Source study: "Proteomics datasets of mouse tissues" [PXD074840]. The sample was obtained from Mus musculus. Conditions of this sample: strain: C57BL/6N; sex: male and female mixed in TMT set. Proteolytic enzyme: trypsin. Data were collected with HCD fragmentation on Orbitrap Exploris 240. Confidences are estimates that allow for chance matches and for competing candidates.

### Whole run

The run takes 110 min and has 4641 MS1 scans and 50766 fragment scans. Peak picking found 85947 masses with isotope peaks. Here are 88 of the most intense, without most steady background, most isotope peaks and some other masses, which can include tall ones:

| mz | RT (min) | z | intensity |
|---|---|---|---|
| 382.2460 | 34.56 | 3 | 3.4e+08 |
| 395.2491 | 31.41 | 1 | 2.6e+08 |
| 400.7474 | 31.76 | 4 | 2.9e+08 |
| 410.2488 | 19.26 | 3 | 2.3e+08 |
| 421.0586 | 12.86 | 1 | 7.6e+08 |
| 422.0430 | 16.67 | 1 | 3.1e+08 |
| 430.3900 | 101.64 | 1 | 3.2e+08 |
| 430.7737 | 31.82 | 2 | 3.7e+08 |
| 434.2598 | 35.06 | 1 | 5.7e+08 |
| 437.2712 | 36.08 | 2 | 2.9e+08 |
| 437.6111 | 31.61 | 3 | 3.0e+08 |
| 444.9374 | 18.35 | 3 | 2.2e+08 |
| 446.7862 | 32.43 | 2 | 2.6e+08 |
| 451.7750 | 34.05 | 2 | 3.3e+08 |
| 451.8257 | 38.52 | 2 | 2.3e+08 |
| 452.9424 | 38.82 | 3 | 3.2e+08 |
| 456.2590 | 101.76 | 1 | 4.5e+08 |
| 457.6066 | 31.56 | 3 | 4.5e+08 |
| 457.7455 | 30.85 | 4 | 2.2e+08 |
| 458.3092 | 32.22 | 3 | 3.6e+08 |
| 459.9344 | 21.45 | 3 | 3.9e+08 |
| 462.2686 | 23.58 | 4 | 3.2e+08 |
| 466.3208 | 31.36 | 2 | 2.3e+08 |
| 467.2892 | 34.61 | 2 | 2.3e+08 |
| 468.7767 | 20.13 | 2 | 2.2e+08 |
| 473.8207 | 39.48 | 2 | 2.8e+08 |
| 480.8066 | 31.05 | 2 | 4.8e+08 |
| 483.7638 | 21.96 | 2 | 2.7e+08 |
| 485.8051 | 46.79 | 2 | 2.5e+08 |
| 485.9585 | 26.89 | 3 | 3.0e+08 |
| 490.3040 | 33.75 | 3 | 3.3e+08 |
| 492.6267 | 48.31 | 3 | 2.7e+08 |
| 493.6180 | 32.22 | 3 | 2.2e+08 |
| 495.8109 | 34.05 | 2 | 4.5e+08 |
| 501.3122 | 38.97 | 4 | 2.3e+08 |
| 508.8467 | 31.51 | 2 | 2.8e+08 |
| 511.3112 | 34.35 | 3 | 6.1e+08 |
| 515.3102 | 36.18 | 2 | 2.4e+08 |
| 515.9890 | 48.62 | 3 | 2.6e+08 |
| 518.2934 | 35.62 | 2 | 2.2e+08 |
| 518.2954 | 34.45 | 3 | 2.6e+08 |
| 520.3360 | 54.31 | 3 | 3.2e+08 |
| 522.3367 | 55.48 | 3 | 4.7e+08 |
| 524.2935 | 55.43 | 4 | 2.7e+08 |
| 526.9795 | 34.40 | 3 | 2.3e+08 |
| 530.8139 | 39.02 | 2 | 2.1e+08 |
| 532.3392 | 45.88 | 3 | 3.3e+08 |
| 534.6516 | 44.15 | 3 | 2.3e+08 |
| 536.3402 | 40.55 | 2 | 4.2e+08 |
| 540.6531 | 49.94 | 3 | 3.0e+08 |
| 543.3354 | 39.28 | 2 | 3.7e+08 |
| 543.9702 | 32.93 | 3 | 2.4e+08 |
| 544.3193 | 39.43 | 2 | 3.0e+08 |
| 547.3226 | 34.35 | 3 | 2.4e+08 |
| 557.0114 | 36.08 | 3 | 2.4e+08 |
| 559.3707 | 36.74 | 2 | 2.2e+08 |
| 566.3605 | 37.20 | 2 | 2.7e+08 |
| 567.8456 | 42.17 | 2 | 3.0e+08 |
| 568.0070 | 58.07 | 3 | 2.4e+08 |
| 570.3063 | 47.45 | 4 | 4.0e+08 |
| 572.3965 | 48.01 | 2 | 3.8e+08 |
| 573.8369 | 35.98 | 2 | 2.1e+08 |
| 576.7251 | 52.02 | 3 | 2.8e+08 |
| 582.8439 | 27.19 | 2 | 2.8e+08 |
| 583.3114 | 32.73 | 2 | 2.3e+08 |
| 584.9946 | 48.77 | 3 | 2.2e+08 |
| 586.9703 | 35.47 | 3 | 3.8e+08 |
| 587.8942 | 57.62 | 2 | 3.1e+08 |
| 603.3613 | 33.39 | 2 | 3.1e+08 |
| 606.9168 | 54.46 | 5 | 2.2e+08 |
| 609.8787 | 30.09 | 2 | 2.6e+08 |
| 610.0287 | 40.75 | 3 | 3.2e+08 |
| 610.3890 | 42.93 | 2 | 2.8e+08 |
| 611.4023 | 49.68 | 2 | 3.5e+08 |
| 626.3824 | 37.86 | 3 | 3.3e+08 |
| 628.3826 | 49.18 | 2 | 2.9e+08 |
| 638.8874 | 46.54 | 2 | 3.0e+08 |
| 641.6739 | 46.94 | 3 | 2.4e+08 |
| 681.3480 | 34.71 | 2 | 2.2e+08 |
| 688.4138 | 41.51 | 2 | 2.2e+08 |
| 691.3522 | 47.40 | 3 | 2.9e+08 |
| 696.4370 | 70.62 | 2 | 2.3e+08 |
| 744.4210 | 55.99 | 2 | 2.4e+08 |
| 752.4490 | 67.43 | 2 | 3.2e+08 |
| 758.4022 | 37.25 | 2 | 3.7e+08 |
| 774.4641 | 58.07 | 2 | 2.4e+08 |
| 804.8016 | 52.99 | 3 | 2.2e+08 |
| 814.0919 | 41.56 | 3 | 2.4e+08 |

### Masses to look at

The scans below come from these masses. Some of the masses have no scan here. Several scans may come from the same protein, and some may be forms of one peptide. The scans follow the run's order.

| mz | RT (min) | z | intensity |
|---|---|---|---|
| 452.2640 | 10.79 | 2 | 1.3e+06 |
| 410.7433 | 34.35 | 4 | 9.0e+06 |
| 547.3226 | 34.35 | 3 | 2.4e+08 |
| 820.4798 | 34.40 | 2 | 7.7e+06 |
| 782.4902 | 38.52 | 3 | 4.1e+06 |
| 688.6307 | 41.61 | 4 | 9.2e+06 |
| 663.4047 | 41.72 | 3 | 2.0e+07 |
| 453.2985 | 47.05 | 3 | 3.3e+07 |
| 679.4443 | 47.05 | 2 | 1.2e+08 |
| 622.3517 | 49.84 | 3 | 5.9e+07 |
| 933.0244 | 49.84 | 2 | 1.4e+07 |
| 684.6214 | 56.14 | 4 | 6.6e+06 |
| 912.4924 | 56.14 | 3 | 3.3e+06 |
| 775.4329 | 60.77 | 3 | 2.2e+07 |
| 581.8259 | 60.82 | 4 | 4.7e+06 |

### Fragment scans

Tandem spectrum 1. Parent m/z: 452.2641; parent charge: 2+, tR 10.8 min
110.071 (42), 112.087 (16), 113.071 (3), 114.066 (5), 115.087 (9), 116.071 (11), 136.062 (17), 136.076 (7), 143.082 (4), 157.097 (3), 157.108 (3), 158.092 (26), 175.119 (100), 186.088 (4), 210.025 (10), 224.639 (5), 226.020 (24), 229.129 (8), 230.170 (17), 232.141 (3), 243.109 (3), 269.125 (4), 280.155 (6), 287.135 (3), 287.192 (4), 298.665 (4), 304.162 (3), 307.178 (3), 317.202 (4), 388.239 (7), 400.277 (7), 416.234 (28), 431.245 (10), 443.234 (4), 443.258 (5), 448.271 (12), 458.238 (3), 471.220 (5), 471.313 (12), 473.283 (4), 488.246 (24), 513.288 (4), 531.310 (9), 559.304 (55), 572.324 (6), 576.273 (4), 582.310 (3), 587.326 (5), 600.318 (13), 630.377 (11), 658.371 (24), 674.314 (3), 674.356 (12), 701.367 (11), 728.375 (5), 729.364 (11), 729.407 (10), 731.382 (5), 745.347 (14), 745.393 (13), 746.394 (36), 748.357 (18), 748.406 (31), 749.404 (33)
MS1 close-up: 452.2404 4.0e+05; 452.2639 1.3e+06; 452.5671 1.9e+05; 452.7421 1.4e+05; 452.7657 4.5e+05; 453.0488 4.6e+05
Peaks accounted for:
m/z 175.119: y1+ +R
m/z 587.326: y6+
m/z 317.202: b1+ +[+229.1629]-S
m/z 388.239: b2+ +A
m/z 559.304: b4+ +NG
m/z 658.371: b5+ +V
m/z 729.407: b6+ +A
m/z 157.108: y1-H2O+
m/z 158.092: y1-NH3+
m/z 229.129: y2-NH3+
m/z 531.310: a4+
m/z 630.377: a5+
m/z 443.258: prec-H2O++
m/z 243.109: int ANG
m/z 112.087: Imm-R-NH3
m/z 230.170: intact tag
Sequence: [+229.1629]-SANGVAR, 35%; or something unlisted, 65%

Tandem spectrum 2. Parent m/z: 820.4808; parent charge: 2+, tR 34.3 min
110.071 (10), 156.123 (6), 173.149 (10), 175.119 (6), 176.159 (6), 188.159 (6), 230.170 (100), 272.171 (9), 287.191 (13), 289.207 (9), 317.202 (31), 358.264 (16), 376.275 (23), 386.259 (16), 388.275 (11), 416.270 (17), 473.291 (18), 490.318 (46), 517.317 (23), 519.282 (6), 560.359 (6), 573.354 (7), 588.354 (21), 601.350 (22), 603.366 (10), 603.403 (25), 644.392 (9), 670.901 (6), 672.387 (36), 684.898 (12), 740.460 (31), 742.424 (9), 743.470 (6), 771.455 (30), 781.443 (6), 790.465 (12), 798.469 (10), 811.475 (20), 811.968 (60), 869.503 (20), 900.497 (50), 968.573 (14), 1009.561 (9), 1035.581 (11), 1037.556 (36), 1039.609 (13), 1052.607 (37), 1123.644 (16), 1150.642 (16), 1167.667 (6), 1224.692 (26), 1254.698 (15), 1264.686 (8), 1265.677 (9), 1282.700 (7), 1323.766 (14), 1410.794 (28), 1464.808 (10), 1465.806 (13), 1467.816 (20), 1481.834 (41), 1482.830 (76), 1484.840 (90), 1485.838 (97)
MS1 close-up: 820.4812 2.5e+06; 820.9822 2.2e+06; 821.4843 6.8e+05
Peaks accounted for:
m/z 376.275: y1+ +K[+229.1629]
m/z 490.318: y2+ +N
m/z 603.403: y3+ +I
m/z 740.460: y4+ +H
m/z 869.503: y5+ +E
m/z 968.573: y6+ +V
m/z 1039.609: y7+ +A
m/z 1167.667: y8+ +Q
m/z 1254.698: y9+ +S
m/z 287.191: b1+ +[+229.1629]-G
m/z 386.259: b2+ +V
m/z 473.291: b3+ +S
m/z 601.350: b4+ +Q
m/z 672.387: b5+ +A
m/z 771.455: b6+ +V
m/z 900.497: b7+ +E
m/z 1037.556: b8+ +H
m/z 519.282: b8++
m/z 1150.642: b9+ +I
m/z 1264.686: b10+ +N
m/z 358.264: a2+
m/z 573.354: a4+
m/z 644.392: a5+
m/z 1009.561: a8+
m/z 811.475: prec-H2O++
m/z 811.968: prec-NH3++
m/z 110.071: Imm-H
m/z 230.170: intact tag
Sequence: [+229.1629]-GVSQAVEHINK[+229.1629], 99%

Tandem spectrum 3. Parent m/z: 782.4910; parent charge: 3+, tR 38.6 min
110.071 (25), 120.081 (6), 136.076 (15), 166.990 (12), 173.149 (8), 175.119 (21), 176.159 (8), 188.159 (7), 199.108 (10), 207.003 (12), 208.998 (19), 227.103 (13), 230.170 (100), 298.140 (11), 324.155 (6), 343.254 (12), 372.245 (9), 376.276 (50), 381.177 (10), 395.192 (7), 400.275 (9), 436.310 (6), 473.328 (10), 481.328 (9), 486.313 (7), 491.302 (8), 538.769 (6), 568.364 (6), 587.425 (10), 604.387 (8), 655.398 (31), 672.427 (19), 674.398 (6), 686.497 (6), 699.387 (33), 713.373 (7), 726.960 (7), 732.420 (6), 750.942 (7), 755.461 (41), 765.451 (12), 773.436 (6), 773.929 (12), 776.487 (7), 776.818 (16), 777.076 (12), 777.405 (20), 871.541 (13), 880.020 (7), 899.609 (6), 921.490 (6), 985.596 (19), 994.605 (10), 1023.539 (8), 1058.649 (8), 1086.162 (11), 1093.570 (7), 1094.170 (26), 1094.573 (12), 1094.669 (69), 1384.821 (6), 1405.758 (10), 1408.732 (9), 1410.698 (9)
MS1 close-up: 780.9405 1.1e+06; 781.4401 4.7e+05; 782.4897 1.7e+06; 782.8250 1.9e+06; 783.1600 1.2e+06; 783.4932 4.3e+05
Peaks accounted for:
m/z 376.276: y1+ +K[+229.1629]
m/z 491.302: y2+ +D
m/z 604.387: y3+ +I
m/z 481.328: y4++ +K[+229.1629]
m/z 674.398: y7++ +EQE
m/z 880.020: y11++
m/z 587.425: b1+ +[+229.1629]-K[+229.1629]
m/z 686.497: b2+ +V
m/z 899.609: b4+ +NV
m/z 1384.821: b8+
m/z 871.541: b9++ +K[+229.1629]
m/z 985.596: b11++ +ID
m/z 776.487: prec-H2O+++
m/z 776.818: prec-NH3+++
m/z 230.170: intact tag
Sequence: [+229.1629]-K[+229.1629]VNVVEQEK[+229.1629]IDK[+229.1629], 99%

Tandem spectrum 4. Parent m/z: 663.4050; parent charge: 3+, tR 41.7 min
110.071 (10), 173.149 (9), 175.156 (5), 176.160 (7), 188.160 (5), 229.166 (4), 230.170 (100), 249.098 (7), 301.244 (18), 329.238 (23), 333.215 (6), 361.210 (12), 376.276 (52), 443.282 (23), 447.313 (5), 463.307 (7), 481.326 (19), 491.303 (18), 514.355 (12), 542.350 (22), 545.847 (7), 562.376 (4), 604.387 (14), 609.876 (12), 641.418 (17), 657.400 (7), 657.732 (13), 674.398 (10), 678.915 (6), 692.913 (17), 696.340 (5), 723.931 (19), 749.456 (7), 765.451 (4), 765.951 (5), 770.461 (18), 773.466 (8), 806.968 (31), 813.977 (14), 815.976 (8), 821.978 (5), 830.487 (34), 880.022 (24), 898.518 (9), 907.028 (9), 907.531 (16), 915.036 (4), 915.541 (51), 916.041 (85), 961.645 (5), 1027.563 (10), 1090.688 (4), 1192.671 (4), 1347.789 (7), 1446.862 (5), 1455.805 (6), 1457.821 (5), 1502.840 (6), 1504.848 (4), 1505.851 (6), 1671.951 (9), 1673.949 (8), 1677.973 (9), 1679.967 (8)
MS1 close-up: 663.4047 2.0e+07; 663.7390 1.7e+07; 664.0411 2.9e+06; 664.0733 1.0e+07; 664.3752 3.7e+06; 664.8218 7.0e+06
Relative to scan 3, this peptide measures about 357.26 Da lighter. Recurring here: that scan's y1+, y2+, y3+, y4++ and y7++. Moved by the same mass, divided by the ion's charge: scan 3's b2+ to 329.238 (b1+ here), b4+ to 542.350 (b3+ here), b8+ to 1027.563 (b7+ here), b9++ to 692.913 (b8++ here), b11++ to 806.968 (b10++ here).
Peaks accounted for:
m/z 376.276: y1+ +K[+229.1629]
m/z 491.303: y2+ +D
m/z 604.387: y3+ +I
m/z 961.645: y4+ +K[+229.1629]
m/z 481.326: y4++
m/z 1090.688: y5+ +E
m/z 545.847: y5++
m/z 609.876: y6++ +Q
m/z 1347.789: y7+ +E
m/z 674.398: y7++
m/z 1446.862: y8+ +V
m/z 723.931: y8++
m/z 773.466: y9++ +V
m/z 830.487: y10++ +N
m/z 329.238: b1+ +[+229.1629]-V
m/z 443.282: b2+ +N
m/z 542.350: b3+ +V
m/z 641.418: b4+ +V
m/z 770.461: b5+ +E
m/z 898.518: b6+ +Q
m/z 1027.563: b7+ +E
m/z 692.913: b8++ +K[+229.1629]
m/z 749.456: b9++ +I
m/z 806.968: b10++ +D
m/z 821.978: y10-NH3++
m/z 301.244: a1+
m/z 514.355: a3+
m/z 657.400: prec-H2O+++
m/z 657.732: prec-NH3+++
m/z 230.170: intact tag
Sequence: [+229.1629]-VNVVEQEK[+229.1629]IDK[+229.1629], 99%

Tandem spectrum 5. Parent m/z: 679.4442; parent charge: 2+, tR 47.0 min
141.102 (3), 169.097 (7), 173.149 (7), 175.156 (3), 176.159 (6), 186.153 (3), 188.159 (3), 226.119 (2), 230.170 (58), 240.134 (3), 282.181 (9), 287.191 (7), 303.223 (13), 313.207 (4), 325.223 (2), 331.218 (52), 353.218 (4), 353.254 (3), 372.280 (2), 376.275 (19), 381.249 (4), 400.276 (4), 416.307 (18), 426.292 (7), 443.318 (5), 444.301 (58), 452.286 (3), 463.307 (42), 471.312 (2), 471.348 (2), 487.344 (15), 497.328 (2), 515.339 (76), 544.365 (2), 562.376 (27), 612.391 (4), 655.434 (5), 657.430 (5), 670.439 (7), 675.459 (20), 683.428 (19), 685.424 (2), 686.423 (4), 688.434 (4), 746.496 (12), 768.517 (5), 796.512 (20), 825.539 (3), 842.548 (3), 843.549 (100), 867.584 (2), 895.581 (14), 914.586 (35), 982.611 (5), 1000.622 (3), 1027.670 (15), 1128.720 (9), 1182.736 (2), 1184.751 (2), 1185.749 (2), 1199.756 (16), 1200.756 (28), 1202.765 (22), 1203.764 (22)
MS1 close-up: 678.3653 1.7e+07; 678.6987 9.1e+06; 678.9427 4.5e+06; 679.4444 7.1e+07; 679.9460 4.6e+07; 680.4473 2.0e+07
Peaks accounted for:
m/z 376.275: y1+ +K[+229.1629]
m/z 463.307: y2+ +S
m/z 562.376: y3+ +V
m/z 675.459: y4+ +L
m/z 746.496: y5+ +A
m/z 843.549: y6+ +P
m/z 914.586: y7+ +A
m/z 1027.670: y8+ +I
m/z 331.218: b1+ +[+229.1629]-T
m/z 444.301: b2+ +I
m/z 515.339: b3+ +A
m/z 612.391: b4+ +P
m/z 683.428: b5+ +A
m/z 796.512: b6+ +L
m/z 895.581: b7+ +V
m/z 982.611: b8+ +S
m/z 544.365: y3-H2O+
m/z 825.539: y6-H2O+
m/z 426.292: b2-H2O+
m/z 497.328: b3-H2O+
m/z 303.223: a1+
m/z 416.307: a2+
m/z 487.344: a3+
m/z 655.434: a5+
m/z 768.517: a6+
m/z 867.584: a7+
m/z 670.439: prec-H2O++
m/z 141.102: int AP-CO
m/z 169.097: int AP
m/z 240.134: int APA
m/z 282.181: int IAP
m/z 353.218: int IAPA
m/z 381.249: int PALV
m/z 230.170: intact tag
Sequence: [+229.1629]-TIAPALVSK[+229.1629], 99%

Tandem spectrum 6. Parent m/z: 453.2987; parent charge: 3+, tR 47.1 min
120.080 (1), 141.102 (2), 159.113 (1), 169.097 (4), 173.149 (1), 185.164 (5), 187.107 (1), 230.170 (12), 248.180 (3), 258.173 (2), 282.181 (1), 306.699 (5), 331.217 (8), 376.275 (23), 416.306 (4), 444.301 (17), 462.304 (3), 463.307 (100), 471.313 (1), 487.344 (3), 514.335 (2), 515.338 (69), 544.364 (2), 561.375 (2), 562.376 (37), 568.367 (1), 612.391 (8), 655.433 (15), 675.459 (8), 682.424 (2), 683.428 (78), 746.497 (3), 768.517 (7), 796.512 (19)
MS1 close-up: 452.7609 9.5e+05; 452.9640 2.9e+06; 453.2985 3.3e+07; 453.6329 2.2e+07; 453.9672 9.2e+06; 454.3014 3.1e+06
Same neutral mass as scan 5, in a different charge state and at about the same time. Recurring here: scan 5's b4+, b5+, b6+, y1+, y2+, y3+, y4+ and y5+.
Peaks accounted for:
m/z 376.275: y1+ +K[+229.1629]
m/z 463.307: y2+ +S
m/z 562.376: y3+ +V
m/z 675.459: y4+ +L
m/z 746.497: y5+ +A
m/z 514.335: y8++ +IAP
m/z 331.217: b1+ +[+229.1629]-T
m/z 444.301: b2+ +I
m/z 515.338: b3+ +A
m/z 612.391: b4+ +P
m/z 683.428: b5+ +A
m/z 796.512: b6+ +L
m/z 544.364: y3-H2O+
m/z 416.306: a2+
m/z 487.344: a3+
m/z 655.433: a5+
m/z 768.517: a6+
m/z 141.102: int AP-CO
m/z 159.113: int VS-CO
m/z 169.097: int AP
m/z 187.107: int VS
m/z 282.181: int IAP
m/z 230.170: intact tag
Sequence: [+229.1629]-TIAPALVSK[+229.1629], 99%

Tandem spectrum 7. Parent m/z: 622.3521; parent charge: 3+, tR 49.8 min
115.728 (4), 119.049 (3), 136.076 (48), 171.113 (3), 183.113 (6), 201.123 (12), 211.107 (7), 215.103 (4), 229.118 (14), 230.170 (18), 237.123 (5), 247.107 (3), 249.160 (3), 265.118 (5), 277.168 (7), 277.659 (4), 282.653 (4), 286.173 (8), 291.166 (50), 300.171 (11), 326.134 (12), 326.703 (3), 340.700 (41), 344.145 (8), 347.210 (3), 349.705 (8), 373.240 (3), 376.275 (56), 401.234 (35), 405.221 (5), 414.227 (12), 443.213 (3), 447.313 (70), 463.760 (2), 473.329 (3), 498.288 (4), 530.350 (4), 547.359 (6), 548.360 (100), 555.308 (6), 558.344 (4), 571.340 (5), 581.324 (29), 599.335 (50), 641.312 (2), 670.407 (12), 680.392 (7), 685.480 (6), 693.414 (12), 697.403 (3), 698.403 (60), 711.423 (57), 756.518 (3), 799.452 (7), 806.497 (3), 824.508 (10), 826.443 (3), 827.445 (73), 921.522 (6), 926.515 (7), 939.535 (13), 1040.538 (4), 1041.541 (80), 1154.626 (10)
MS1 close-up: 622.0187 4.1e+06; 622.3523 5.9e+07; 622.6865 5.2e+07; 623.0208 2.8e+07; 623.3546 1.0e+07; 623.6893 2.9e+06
Peaks accounted for:
m/z 376.275: y1+ +K[+229.1629]
m/z 447.313: y2+ +A
m/z 548.360: y3+ +T
m/z 711.423: y4+ +Y
m/z 824.508: y5+ +L
m/z 939.535: y6+ +D
m/z 401.234: b2+ +[+229.1629]-GN
m/z 498.288: b3+ +P
m/z 599.335: b4+ +T
m/z 698.403: b5+ +V
m/z 827.445: b6+ +E
m/z 926.515: b7+ +V
m/z 1041.541: b8+ +D
m/z 1154.626: b9+ +L
m/z 530.350: y3-H2O+
m/z 693.414: y4-H2O+
m/z 347.210: y4-H2O++
m/z 806.497: y5-H2O+
m/z 921.522: y6-H2O+
m/z 581.324: b4-H2O+
m/z 680.392: b5-H2O+
m/z 373.240: a2+
m/z 571.340: a4+
m/z 670.407: a5+
m/z 799.452: a6+
m/z 183.113: int TV-H2O
m/z 201.123: int TV
m/z 211.107: int VE-H2O
m/z 215.103: int VD
m/z 229.118: int VE
m/z 237.123: int YT-CO
m/z 247.107: int YT-H2O
m/z 265.118: int YT
m/z 326.134: int EVD-H2O
m/z 344.145: int EVD
m/z 443.213: int VEVD
m/z 641.312: int PTVEVD
m/z 136.076: Imm-Y
m/z 230.170: intact tag
Sequence: [+229.1629]-GNPTVEVDLYTAK[+229.1629], 99%

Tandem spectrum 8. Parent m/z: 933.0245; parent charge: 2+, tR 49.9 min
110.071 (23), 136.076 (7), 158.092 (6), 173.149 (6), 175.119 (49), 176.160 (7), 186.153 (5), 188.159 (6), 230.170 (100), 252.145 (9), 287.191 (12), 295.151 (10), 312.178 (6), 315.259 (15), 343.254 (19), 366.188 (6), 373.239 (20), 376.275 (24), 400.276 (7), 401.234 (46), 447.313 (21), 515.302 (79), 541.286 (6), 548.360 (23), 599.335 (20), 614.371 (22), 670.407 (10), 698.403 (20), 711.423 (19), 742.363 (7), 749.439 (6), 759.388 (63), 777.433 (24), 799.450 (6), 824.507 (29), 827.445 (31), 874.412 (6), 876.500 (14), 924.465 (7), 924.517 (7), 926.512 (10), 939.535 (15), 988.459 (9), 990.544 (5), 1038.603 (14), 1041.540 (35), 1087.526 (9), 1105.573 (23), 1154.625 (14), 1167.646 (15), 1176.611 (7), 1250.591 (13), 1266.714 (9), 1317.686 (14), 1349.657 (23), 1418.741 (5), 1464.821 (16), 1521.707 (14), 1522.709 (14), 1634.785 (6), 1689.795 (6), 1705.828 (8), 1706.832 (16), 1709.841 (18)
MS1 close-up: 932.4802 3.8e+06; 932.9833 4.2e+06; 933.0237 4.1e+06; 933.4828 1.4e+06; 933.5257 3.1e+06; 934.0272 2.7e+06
Same neutral mass as scan 7, at another charge and at about the same time. Recurring here: scan 7's b8+, b9+, y1+, y2+, y3+, y4+, y5+ and y6+.
Peaks accounted for:
m/z 376.275: y1+ +K[+229.1629]
m/z 447.313: y2+ +A
m/z 548.360: y3+ +T
m/z 711.423: y4+ +Y
m/z 824.507: y5+ +L
m/z 939.535: y6+ +D
m/z 1038.603: y7+ +V
m/z 1167.646: y8+ +E
m/z 1266.714: y9+ +V
m/z 1464.821: y11+ +PT
m/z 287.191: b1+ +[+229.1629]-G
m/z 401.234: b2+ +N
m/z 599.335: b4+ +PT
m/z 698.403: b5+ +V
m/z 827.445: b6+ +E
m/z 926.512: b7+ +V
m/z 1041.540: b8+ +D
m/z 1154.625: b9+ +L
m/z 1317.686: b10+ +Y
m/z 1418.741: b11+ +T
m/z 373.239: a2+
m/z 670.407: a5+
m/z 799.450: a6+
m/z 924.517: prec-NH3++
m/z 136.076: Imm-Y
m/z 230.170: intact tag
Sequence: [+229.1629]-GNPTVEVDLYTAK[+229.1629], 99%
Another precursor seems to contribute: [+229.1629]-LGDVYVNDAFGTAHR/2 at m/z 932.48, with y1+ 175.119, y2+ 312.178, b2+ 400.276, b3+ 515.302, y5+ 541.286, b4+ 614.371, y7+ 759.388, b5+ 777.433, y8+ 874.412, b6+ 876.500, y9+ 988.459, b7+ 990.544, y10+ 1087.526, b8+ 1105.573, b9+ 1176.611, y11+ 1250.591, y12+ 1349.657, y14+ 1521.707

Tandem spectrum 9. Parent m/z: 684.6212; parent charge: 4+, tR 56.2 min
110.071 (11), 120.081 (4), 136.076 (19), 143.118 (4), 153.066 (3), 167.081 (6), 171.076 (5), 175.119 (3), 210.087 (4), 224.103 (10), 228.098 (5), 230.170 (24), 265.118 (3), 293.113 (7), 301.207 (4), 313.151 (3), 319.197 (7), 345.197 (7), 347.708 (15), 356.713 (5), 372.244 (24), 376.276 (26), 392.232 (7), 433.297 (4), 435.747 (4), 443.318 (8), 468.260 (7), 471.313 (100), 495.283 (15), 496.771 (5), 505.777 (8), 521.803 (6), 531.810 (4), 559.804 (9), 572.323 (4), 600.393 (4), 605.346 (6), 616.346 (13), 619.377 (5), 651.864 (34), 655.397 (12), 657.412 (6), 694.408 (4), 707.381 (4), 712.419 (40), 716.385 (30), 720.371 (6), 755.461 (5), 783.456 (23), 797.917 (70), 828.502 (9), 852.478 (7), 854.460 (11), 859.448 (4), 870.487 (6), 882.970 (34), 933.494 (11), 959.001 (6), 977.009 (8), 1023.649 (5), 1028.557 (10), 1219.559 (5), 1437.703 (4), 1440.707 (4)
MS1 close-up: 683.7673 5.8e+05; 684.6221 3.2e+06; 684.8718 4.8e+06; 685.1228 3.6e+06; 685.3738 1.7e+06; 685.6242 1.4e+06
Peaks accounted for:
m/z 376.276: y1+ +K[+229.1629]
m/z 605.346: y3+ +ND
m/z 720.371: y4+ +D
m/z 495.283: y6++ +LR
m/z 559.804: y7++ +E
m/z 616.346: y8++ +L
m/z 651.864: y9++ +A
m/z 716.385: y10++ +E
m/z 797.917: y11++ +Y
m/z 854.460: y12++ +I
m/z 882.970: y13++ +G
m/z 933.494: y14++ +T
m/z 977.009: y15++ +S
m/z 301.207: b1+ +[+229.1629]-A
m/z 372.244: b2+ +A
m/z 471.313: b3+ +V
m/z 655.397: b5+ +PS
m/z 712.419: b6+ +G
m/z 783.456: b7+ +A
m/z 870.487: b8+ +S
m/z 1028.557: b10+ +TG
m/z 859.448: y5-NH3+
m/z 707.381: y10-H2O++
m/z 694.408: b6-H2O+
m/z 852.478: b8-H2O+
m/z 443.318: a3+
m/z 755.461: a7+
m/z 265.118: int YE-CO
m/z 293.113: int YE
m/z 313.151: int PSGA
m/z 136.076: Imm-Y
m/z 230.170: intact tag
Sequence: [+229.1629]-AAVPSGASTGIYEALELRDNDK[+229.1629], 99%

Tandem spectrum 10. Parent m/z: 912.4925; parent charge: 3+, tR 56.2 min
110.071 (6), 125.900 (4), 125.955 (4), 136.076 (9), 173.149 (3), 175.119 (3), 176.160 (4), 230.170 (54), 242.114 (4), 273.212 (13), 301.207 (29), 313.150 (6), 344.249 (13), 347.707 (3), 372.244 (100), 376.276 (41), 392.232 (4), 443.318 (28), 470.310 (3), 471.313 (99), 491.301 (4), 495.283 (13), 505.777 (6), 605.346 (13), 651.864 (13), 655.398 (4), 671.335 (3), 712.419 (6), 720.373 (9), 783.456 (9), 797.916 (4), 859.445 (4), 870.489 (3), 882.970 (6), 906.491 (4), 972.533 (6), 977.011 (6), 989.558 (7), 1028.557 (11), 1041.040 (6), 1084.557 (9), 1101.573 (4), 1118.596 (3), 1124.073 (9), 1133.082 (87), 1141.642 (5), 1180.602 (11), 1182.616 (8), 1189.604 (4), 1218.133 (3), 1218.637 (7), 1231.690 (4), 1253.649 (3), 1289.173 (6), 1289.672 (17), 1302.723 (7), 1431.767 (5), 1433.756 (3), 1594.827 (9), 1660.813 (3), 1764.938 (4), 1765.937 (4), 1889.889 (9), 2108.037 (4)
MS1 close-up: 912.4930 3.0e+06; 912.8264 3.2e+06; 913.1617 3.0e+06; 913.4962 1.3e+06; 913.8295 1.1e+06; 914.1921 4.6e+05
Same neutral mass as scan 9, in a different charge state and at about the same time. Shared peaks include that scan's y1+, y3+, y4+, y6++, y9++, y11++, y13++ and y15++.
Peaks accounted for:
m/z 376.276: y1+ +K[+229.1629]
m/z 491.301: y2+ +D
m/z 605.346: y3+ +N
m/z 720.373: y4+ +D
m/z 989.558: y6+ +LR
m/z 495.283: y6++
m/z 1118.596: y7+ +E
m/z 1231.690: y8+ +L
m/z 1302.723: y9+ +A
m/z 651.864: y9++
m/z 1431.767: y10+ +E
m/z 1594.827: y11+ +Y
m/z 797.916: y11++
m/z 1764.938: y13+ +GI
m/z 882.970: y13++
m/z 977.011: y15++ +ST
m/z 1041.040: y17++ +GA
m/z 1084.557: y18++ +S
m/z 1133.082: y19++ +P
m/z 1182.616: y20++ +V
m/z 1218.133: y21++ +A
m/z 301.207: b1+ +[+229.1629]-A
m/z 372.244: b2+ +A
m/z 471.313: b3+ +V
m/z 655.398: b5+ +PS
m/z 712.419: b6+ +G
m/z 783.456: b7+ +A
m/z 870.489: b8+ +S
m/z 1028.557: b10+ +TG
m/z 1141.642: b11+ +I
m/z 1433.756: b13+ +YE
m/z 1180.602: b21++
m/z 859.445: y5-NH3+
m/z 972.533: y6-NH3+
m/z 1101.573: y7-NH3+
m/z 1124.073: y19-H2O++
m/z 273.212: a1+
m/z 344.249: a2+
m/z 443.318: a3+
m/z 906.491: prec-H2O+++
m/z 242.114: int PSG
m/z 313.150: int PSGA
m/z 136.076: Imm-Y
m/z 230.170: intact tag
m/z 1218.637: y21++ isotope
m/z 1765.937: y13+ isotope
Sequence: [+229.1629]-AAVPSGASTGIYEALELRDNDK[+229.1629], 99%

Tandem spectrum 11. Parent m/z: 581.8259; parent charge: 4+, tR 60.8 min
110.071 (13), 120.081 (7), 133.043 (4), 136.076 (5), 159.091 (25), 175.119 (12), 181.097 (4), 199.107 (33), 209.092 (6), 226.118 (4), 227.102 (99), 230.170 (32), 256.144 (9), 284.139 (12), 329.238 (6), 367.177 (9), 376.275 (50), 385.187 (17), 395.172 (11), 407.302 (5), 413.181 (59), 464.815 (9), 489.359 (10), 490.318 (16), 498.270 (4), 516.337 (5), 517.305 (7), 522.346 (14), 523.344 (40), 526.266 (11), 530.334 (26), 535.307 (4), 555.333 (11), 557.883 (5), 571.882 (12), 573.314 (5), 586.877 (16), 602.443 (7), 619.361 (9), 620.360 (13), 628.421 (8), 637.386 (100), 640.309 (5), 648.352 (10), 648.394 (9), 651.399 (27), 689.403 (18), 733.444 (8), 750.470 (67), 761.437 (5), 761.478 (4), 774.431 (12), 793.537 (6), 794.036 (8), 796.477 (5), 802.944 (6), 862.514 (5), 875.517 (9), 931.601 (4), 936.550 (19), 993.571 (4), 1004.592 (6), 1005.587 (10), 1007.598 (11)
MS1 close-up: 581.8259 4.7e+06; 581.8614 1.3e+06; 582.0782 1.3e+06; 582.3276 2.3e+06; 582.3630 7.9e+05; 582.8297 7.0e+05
Peaks accounted for:
m/z 376.275: y1+ +K[+229.1629]
m/z 490.318: y2+ +N
m/z 619.361: y3+ +E
m/z 464.815: b4++
m/z 530.334: b5++ +M
m/z 586.877: b6++ +I
m/z 651.399: b7++ +E
m/z 774.431: b9++ +MD
m/z 802.944: b10++ +G
m/z 230.170: intact tag
Sequence: [+229.1629]-IDK[+229.1629]LMIEMDGTENK[+229.1629], 99%

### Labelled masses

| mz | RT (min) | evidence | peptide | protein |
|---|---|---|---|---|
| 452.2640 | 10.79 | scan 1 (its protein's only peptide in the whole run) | [+229.1629]-SANGVAR (only a guess) | Ppp1r35, if the peptide is right (rests on one peptide) |
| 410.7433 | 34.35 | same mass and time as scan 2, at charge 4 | [+229.1629]-GVSQAVEHINK[+229.1629] | Eno1 |
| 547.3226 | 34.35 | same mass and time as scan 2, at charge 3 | [+229.1629]-GVSQAVEHINK[+229.1629] | Eno1 |
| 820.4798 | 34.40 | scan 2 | [+229.1629]-GVSQAVEHINK[+229.1629] | Eno1 |
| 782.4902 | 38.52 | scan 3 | [+229.1629]-K[+229.1629]VNVVEQEK[+229.1629]IDK[+229.1629] | Eno1 |
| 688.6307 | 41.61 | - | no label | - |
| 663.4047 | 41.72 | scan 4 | [+229.1629]-VNVVEQEK[+229.1629]IDK[+229.1629] | Eno1 |
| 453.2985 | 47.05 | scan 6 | [+229.1629]-TIAPALVSK[+229.1629] | Eno1 |
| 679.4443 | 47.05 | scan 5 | [+229.1629]-TIAPALVSK[+229.1629] | Eno1 |
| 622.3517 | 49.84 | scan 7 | [+229.1629]-GNPTVEVDLYTAK[+229.1629] | Eno1 (or a close relative) |
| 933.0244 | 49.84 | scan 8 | [+229.1629]-GNPTVEVDLYTAK[+229.1629] | Eno1 (or a close relative) |
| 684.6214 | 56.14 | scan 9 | [+229.1629]-AAVPSGASTGIYEALELRDNDK[+229.1629] | Eno1 |
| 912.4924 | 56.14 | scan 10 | [+229.1629]-AAVPSGASTGIYEALELRDNDK[+229.1629] | Eno1 |
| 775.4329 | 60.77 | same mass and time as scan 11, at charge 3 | [+229.1629]-IDK[+229.1629]LMIEMDGTENK[+229.1629] | Eno1 |
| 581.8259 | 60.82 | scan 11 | [+229.1629]-IDK[+229.1629]LMIEMDGTENK[+229.1629] | Eno1 |

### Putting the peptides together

- Scans 2, 3, 4, 5, 6, 7, 8, 9, 10 and 11: 7 peptides of Alpha-enolase (Eno1, P17182). These scans cover residues 16-28, 33-54 and 61-103 of its 434 residues. 1 of the peptides could also come from a close relative.